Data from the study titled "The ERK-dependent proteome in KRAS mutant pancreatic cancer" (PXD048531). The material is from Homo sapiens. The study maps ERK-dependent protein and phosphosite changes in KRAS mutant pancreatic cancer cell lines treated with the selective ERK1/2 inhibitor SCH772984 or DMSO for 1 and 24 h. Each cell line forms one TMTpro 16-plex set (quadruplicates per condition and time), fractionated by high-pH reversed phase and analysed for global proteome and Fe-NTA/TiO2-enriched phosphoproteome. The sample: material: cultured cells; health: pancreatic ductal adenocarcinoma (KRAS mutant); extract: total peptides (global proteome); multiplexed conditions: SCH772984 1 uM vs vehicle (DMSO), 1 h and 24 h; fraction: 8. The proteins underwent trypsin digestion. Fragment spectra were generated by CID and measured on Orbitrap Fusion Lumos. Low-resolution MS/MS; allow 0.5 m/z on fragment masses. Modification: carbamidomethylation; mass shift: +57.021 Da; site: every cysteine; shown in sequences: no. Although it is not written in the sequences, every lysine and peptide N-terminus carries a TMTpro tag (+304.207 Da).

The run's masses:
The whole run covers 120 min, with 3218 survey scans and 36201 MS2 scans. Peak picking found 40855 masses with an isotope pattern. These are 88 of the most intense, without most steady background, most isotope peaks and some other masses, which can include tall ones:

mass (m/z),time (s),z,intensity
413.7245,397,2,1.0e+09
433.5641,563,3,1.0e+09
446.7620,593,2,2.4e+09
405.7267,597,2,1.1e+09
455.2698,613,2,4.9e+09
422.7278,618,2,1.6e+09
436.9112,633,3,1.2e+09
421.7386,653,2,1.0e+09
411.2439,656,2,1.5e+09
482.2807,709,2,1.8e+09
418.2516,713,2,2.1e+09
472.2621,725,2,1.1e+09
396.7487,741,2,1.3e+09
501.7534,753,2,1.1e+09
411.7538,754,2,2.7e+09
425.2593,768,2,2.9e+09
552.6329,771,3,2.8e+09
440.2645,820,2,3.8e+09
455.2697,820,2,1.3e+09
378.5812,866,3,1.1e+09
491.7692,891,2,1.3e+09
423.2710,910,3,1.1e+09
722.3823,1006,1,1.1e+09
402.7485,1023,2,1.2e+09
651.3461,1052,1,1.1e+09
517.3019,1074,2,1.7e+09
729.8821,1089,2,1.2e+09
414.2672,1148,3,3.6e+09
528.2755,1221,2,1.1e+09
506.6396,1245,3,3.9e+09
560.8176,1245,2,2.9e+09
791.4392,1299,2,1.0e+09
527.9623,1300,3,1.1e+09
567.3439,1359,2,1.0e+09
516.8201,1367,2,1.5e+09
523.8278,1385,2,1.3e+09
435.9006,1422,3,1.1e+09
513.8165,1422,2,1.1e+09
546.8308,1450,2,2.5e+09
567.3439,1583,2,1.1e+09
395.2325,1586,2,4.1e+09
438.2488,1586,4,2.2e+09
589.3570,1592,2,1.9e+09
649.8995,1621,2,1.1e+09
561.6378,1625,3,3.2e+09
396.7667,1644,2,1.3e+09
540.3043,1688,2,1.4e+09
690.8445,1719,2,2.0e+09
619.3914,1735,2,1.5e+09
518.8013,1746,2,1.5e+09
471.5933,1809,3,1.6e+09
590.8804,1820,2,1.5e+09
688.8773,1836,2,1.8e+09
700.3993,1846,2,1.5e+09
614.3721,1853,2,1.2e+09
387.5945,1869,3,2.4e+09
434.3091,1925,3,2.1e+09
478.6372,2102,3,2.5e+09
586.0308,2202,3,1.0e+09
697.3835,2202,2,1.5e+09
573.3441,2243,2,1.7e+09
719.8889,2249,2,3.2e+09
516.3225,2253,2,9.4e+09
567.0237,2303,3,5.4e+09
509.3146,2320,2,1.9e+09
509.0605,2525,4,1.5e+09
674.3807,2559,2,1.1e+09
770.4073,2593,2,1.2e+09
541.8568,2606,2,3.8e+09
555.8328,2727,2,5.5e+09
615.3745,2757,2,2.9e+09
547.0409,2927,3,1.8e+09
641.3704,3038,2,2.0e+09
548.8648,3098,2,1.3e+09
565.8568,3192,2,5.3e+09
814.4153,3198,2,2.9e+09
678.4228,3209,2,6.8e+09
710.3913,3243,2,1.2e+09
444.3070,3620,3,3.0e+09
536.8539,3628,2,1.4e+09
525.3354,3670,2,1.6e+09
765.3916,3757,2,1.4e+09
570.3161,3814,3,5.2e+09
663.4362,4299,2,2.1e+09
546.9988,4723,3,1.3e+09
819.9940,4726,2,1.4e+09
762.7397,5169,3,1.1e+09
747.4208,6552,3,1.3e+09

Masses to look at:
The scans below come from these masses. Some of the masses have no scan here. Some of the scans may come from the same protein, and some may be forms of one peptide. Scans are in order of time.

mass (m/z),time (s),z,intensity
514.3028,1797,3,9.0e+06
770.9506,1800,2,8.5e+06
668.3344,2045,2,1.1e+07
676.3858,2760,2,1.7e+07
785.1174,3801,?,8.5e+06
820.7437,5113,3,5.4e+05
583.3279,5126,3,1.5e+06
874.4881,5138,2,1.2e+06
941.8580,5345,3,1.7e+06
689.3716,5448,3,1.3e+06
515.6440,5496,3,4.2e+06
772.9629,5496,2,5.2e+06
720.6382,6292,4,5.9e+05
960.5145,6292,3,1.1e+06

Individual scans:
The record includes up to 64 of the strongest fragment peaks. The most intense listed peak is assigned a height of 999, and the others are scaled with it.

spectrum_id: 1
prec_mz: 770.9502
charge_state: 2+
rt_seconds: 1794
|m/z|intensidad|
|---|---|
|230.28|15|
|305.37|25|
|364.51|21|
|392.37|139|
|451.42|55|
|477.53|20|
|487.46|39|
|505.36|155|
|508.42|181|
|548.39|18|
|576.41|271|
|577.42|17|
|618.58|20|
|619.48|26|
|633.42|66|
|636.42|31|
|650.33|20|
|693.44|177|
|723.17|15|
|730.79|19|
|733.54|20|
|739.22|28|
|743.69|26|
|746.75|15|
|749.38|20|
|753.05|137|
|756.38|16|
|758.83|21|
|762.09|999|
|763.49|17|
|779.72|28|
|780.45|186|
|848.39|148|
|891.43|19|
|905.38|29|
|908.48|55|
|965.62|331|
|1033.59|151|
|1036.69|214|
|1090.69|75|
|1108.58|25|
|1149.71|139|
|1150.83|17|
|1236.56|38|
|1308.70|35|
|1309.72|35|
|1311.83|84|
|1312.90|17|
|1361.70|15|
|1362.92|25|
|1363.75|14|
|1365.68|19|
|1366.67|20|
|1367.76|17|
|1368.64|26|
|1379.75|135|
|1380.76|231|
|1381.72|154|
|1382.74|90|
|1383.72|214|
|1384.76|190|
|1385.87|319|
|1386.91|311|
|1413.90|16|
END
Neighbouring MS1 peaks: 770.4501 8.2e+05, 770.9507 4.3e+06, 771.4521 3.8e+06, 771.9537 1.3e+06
Candidate: SLAGQSGQGK [very strong]
Peak labels: 392.37 b1 | 451.42 y1 | 487.46 b2-18 | 505.36 b2 | 508.42 y2 | 548.39 a3 | 576.41 b3 | 577.42 b3 isotope | 619.48 y3-17 | 633.42 b4 | 636.42 y3 | 693.44 y4 | 762.09 precursor-18^2 | 780.45 y5 | 848.39 b6 | 908.48 y6 | 965.62 y7 | 1033.59 b8 | 1036.69 y8 | 1090.69 b9 | 1149.71 y9 | 1150.83 y9 isotope

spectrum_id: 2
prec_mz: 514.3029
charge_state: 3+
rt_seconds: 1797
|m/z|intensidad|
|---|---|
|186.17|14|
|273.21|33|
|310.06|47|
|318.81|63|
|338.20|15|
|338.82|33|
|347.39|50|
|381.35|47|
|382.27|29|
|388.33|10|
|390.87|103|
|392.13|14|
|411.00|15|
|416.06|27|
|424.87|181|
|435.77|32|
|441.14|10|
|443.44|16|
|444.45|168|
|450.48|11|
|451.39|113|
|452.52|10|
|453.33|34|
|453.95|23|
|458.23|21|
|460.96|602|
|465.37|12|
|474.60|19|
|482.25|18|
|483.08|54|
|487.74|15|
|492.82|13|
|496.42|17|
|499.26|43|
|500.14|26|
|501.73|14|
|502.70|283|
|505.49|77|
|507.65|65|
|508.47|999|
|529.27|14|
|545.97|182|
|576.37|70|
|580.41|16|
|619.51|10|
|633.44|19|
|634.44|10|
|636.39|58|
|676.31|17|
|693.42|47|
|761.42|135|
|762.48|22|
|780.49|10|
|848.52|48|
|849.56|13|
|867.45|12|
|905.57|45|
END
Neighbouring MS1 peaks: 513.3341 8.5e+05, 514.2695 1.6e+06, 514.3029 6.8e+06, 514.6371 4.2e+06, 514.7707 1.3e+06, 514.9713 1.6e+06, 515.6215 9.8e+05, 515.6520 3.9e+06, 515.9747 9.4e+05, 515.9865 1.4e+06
The same neutral mass as scan 1, in a different charge state and at about the same time. The peaks in common include scan 1's b2, b3, b6, y1, y3 and y4.
Candidate: SLAGQSGQGK [very strong]
Peak labels: 318.81 y3^2 | 347.39 y4^2 | 381.35 b5^2 | 390.87 y5^2 | 424.87 b6^2 | 444.45 b7-18^2 | 451.39 y1 | 452.52 y1 isotope | 453.33 b7^2 | 505.49 b2 | 545.97 b9^2 | 576.37 b3 | 636.39 y3 | 693.42 y4 | 761.42 b5 | 848.52 b6 | 849.56 b6 isotope | 905.57 b7

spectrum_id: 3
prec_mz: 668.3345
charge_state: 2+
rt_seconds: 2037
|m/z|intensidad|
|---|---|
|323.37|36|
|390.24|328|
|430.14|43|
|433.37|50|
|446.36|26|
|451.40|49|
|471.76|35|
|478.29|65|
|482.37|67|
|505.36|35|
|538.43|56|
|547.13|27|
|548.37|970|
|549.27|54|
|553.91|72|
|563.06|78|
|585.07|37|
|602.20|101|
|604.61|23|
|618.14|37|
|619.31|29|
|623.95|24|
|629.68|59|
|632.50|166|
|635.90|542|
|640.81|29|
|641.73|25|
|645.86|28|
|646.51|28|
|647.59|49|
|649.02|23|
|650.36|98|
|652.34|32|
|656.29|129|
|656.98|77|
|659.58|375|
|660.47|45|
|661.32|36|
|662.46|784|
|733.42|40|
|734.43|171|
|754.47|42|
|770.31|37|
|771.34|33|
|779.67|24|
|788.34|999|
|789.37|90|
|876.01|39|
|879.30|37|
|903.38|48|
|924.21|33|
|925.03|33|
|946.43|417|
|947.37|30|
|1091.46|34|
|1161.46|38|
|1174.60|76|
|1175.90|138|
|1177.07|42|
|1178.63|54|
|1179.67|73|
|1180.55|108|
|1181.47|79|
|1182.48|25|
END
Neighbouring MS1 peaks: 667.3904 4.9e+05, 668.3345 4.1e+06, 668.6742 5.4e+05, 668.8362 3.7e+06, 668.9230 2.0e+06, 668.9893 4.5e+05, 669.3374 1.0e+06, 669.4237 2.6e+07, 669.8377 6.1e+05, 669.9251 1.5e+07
Candidate: QDWPDTNR [very strong]
Peak labels: 390.24 y3 | 433.37 b1 | 548.37 b2 | 549.27 b2 isotope | 602.20 y5 | 659.58 precursor-18^2 | 734.43 b3 | 770.31 y6-18 | 788.34 y6 | 789.37 y6 isotope | 903.38 y7 | 946.43 b5 | 947.37 b5 isotope | 1161.46 b7

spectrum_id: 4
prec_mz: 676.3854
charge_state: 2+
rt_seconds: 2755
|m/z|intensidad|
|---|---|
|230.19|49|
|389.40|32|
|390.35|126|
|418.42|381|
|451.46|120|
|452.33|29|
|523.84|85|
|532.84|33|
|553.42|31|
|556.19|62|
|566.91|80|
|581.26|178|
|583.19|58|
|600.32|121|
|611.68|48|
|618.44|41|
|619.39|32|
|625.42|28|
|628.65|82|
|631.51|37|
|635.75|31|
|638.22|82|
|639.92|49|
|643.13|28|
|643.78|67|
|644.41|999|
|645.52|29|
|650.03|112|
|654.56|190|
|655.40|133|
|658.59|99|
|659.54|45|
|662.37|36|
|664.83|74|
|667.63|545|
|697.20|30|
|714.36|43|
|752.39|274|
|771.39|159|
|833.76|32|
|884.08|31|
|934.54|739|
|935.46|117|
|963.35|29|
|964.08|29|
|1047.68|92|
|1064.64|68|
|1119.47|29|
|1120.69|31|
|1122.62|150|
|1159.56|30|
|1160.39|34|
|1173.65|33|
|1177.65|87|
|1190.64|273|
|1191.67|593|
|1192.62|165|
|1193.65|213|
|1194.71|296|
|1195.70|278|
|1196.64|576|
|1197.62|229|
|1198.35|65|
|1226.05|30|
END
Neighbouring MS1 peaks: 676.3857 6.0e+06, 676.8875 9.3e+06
Candidate: LYGNPNTLR [very strong]
Peak labels: 390.35 a1 | 418.42 b1 | 553.42 a2 | 581.26 b2 | 600.32 y5 | 638.22 b3 | 667.63 precursor-18^2 | 714.36 y6 | 752.39 b4 | 771.39 y7 | 934.54 y8 | 935.46 y8 isotope | 1064.64 b7 | 1159.56 b8-18 | 1177.65 b8

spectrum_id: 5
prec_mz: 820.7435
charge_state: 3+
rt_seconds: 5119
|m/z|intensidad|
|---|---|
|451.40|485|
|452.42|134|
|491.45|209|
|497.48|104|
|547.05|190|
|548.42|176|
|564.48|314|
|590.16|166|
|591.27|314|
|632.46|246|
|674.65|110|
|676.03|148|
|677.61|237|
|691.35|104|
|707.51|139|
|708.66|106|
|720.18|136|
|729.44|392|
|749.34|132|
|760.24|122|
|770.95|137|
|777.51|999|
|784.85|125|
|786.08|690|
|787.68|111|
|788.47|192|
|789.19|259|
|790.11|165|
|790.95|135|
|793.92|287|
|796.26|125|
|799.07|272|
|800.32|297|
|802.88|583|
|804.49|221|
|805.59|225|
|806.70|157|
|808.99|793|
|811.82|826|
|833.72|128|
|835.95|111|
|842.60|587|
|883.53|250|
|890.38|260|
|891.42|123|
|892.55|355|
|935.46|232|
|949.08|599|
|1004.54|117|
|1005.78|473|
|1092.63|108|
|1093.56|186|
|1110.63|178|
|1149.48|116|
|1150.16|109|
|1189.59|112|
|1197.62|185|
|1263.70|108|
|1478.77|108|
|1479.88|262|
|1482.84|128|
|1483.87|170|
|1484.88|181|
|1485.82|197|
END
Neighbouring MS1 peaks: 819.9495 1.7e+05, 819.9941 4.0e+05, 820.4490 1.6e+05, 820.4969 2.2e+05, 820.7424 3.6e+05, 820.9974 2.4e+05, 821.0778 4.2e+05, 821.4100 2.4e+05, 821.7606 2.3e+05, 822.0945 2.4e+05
Candidate: M[Oxidation]LNSNTESPYLIWNNSTR [very strong]
Peak labels: 591.27 y5 | 632.46 y10^2 | 676.03 y11^2 | 729.44 b10^2 | 777.51 y6 | 786.08 b11^2 | 833.72 b12-18^2 | 842.60 b12^2 | 890.38 y7 | 935.46 b13^2 | 1092.63 b7-18 | 1110.63 b7 | 1197.62 b8 | 1263.70 y10 | 1479.88 y12

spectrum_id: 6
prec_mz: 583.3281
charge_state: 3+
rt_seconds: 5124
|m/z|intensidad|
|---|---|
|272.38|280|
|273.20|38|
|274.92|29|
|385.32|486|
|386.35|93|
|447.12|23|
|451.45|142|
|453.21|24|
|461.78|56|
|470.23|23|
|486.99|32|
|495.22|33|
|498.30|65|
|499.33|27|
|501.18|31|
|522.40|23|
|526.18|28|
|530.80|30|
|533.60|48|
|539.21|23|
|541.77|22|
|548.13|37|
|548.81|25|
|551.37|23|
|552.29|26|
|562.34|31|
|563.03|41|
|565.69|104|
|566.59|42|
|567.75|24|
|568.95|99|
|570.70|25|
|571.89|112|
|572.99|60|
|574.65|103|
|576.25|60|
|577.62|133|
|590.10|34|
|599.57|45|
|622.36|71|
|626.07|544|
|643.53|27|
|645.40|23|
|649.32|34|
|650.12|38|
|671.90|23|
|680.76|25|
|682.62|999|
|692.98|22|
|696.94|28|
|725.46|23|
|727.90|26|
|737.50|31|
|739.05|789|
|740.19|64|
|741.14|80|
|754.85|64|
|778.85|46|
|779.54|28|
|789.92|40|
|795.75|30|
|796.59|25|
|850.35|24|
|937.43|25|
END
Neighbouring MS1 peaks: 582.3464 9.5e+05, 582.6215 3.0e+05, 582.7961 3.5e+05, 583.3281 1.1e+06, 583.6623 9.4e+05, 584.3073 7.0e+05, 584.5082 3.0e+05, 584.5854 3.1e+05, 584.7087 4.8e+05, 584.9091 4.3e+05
Candidate: IGSMTGAEQALLPR [very strong]
Peak labels: 272.38 y2 | 385.32 y3 | 386.35 y3 isotope | 498.30 y4 | 499.33 y4 isotope | 562.34 b3 | 577.62 precursor-18^3 | 626.07 b10^2 | 682.62 b11^2 | 739.05 b12^2

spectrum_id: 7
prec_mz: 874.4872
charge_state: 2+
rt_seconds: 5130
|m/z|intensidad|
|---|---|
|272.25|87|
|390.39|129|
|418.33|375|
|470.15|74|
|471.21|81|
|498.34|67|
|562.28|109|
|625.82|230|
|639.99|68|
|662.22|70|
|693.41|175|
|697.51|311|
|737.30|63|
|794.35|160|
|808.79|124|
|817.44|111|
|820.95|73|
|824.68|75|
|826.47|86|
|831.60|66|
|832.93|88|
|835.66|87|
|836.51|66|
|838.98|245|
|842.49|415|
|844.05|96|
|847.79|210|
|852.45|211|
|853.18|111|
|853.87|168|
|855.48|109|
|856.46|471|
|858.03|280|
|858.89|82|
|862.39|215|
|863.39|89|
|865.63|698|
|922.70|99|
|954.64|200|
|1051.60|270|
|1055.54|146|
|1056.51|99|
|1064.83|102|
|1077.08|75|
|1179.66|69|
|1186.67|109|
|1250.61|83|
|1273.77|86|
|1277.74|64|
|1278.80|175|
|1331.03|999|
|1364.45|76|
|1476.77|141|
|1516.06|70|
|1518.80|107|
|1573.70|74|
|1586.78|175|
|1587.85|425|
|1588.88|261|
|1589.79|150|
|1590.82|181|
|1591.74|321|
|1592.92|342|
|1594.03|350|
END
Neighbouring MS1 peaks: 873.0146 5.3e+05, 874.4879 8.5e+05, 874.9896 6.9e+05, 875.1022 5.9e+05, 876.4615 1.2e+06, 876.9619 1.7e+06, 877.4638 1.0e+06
Same neutral mass as scan 6, at another charge and at about the same time. The peaks in common include scan 6's b3, y2 and y4.
Candidate: IGSMTGAEQALLPR [very strong]
Peak labels: 272.25 y2 | 390.39 a1 | 418.33 b1 | 498.34 y4 | 562.28 b3 | 693.41 b4 | 697.51 y6 | 794.35 b5 | 826.47 y7 | 865.63 precursor-18^2 | 954.64 y9 | 1051.60 b8 | 1055.54 y10 | 1056.51 y10 isotope | 1179.66 b9 | 1186.67 y11 | 1250.61 b10 | 1273.77 y12 | 1476.77 b12

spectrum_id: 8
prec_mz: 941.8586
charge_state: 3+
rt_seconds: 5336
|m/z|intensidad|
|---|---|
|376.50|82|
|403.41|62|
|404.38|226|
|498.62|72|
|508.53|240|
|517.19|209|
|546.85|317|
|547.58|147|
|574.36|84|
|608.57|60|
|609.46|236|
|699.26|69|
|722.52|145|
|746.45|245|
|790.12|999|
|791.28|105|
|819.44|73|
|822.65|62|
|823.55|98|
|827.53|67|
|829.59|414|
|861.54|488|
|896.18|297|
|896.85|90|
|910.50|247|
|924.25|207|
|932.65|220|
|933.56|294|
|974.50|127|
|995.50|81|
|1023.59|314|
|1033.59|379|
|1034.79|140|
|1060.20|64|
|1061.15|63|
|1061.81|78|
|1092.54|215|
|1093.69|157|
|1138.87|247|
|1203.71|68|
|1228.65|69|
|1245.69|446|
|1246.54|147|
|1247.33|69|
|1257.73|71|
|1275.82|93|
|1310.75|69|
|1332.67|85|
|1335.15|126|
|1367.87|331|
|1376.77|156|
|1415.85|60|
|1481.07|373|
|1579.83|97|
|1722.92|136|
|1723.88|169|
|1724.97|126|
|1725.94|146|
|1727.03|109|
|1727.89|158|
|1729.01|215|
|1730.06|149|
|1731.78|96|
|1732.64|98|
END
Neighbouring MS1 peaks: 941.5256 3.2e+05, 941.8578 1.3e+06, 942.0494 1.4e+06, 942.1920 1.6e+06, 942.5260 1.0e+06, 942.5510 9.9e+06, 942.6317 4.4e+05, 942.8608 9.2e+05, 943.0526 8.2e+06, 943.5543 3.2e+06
Candidate: LSSLNLTPDPEMEPPPKPPR [strong]
Peak labels: 498.62 y6^2 | 546.85 y7^2 | 574.36 b3-18 | 790.12 y11^2 | 819.44 b5 | 896.18 y13^2 | 932.65 b6 | 995.50 y6 | 1033.59 b7 | 1034.79 b7 isotope | 1060.20 y16^2 | 1092.54 y7 | 1093.69 y7 isotope | 1245.69 b9 | 1246.54 b9 isotope | 1731.78 b13 | 1732.64 b13 isotope

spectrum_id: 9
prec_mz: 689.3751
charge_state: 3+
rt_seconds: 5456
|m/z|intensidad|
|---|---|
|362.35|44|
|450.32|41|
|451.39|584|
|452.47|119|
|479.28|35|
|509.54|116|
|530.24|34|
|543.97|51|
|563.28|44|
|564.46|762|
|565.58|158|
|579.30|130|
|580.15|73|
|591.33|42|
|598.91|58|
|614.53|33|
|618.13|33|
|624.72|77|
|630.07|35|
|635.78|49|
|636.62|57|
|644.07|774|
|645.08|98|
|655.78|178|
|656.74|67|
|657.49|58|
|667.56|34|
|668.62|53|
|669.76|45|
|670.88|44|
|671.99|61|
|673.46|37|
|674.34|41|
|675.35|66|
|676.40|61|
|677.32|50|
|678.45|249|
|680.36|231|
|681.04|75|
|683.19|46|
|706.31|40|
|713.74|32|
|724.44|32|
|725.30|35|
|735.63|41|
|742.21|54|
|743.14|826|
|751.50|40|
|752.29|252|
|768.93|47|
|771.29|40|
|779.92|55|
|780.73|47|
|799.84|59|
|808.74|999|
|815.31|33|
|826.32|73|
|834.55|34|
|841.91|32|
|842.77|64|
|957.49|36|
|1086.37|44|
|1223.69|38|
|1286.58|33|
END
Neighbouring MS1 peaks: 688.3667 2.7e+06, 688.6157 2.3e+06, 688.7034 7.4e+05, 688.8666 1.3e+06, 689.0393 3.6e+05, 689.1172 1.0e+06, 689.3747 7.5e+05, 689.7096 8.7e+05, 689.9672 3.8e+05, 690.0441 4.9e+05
Candidate: LYMNPYAESELK [very strong]
Peak labels: 451.39 y1 | 452.47 y1 isotope | 543.97 b6^2 | 564.46 y2 | 565.58 y2 isotope | 579.30 b7^2 | 644.07 b8^2 | 743.14 b10-18^2 or y10^2 | 752.29 b10^2 | 808.74 b11^2 | 1286.58 b8

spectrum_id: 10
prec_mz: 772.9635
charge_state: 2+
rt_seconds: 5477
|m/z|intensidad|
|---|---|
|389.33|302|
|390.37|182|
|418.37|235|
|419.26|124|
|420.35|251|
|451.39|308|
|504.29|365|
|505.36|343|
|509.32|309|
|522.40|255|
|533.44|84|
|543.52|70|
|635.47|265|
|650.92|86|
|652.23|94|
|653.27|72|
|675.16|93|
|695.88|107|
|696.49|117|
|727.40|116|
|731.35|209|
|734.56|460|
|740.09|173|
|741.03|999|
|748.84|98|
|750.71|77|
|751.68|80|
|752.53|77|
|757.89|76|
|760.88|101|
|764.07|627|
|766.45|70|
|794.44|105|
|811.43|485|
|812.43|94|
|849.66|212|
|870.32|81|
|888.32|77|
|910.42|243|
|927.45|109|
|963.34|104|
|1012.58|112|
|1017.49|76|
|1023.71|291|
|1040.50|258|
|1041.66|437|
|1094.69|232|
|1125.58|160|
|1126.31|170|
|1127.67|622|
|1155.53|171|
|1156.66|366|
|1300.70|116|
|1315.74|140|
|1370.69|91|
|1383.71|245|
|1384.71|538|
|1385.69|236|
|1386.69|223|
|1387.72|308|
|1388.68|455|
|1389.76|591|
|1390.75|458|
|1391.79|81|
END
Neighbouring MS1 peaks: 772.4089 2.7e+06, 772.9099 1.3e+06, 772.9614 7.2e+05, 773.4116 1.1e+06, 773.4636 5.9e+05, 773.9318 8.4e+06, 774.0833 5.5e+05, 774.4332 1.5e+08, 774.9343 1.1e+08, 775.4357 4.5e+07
Candidate: DLYDVLAK [very strong]
Peak labels: 420.35 b1 | 451.39 y1 | 504.29 y2-18 | 522.40 y2 | 533.44 b2 | 635.47 y3 | 696.49 b3 | 734.56 y4 | 764.07 precursor-18^2 | 811.43 b4 | 812.43 b4 isotope | 849.66 y5 | 910.42 b5 | 1012.58 y6 | 1023.71 b6 | 1094.69 b7 | 1125.58 y7

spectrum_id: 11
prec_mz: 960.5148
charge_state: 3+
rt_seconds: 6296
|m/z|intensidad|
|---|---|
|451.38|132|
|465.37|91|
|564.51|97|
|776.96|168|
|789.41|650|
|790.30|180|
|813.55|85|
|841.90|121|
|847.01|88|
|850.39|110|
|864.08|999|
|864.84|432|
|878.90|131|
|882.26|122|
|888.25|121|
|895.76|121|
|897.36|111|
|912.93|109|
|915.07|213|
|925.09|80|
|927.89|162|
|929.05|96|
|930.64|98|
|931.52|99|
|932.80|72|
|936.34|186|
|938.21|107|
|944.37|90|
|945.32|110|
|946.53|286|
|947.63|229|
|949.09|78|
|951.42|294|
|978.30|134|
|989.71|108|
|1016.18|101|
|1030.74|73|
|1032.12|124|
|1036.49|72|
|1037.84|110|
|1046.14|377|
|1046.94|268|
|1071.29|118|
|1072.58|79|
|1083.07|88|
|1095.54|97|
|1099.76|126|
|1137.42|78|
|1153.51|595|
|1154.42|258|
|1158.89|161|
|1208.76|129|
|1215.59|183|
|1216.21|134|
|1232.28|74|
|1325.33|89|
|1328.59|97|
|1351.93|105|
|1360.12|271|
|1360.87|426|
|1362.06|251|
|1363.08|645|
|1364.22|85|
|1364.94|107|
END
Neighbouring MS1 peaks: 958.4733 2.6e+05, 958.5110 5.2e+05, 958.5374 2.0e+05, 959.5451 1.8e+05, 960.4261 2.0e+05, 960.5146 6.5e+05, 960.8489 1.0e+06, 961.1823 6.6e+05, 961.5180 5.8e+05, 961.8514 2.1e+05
Candidate: CWAQGMDGWRPLQSIPQLK [very strong]
Peak labels: 451.38 y1 | 465.37 b1 | 564.51 y2 | 776.96 b10^2 | 789.41 y4 | 790.30 y4 isotope | 850.39 b4 | 864.08 y12^2 | 882.26 b12^2 | 989.71 y6 or b14^2 | 1046.14 b15^2 | 1099.76 y7-18 | 1153.51 b7 | 1154.42 b7 isotope | 1158.89 b17^2 | 1215.59 b18^2

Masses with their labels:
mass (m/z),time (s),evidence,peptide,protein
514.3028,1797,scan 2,SLAGQSGQGK,SLC4A2
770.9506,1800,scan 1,SLAGQSGQGK,SLC4A2
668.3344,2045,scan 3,QDWPDTNR,MICAL1
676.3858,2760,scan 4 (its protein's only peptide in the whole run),LYGNPNTLR,TBCC (rests on one peptide)
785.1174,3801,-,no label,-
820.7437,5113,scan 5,M[Oxidation]LNSNTESPYLIWNNSTR,DNAJC13
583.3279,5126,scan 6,IGSMTGAEQALLPR,SLC4A2
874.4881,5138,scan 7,IGSMTGAEQALLPR,SLC4A2
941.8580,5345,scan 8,LSSLNLTPDPEMEPPPKPPR,MICAL1
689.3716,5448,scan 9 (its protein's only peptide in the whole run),LYMNPYAESELK,VPS13C (rests on one peptide)
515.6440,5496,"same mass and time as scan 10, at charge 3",DLYDVLAK,MICAL1
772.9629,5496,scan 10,DLYDVLAK,MICAL1
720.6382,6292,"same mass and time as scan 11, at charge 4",CWAQGMDGWRPLQSIPQLK,DNAJC13
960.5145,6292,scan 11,CWAQGMDGWRPLQSIPQLK,DNAJC13

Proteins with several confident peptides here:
- Scans 1, 2, 6 and 7: 2 peptides of Anion exchange protein 2 (SLC4A2, P04920). These scans cover residues 241-254 and 884-893 of its 1241 residues.
- Scans 3, 8 and 10: 3 peptides of [F-actin]-monooxygenase MICAL1 (MICAL1, Q8TDZ2). These scans cover residues 311-318, 481-488 and 816-835 of its 1067 residues.
- Scans 5 and 11: 2 peptides of DnaJ homolog subfamily C member 13 (DNAJC13, O75165). These scans cover residues 1009-1027 and 1632-1649 of its 2243 residues.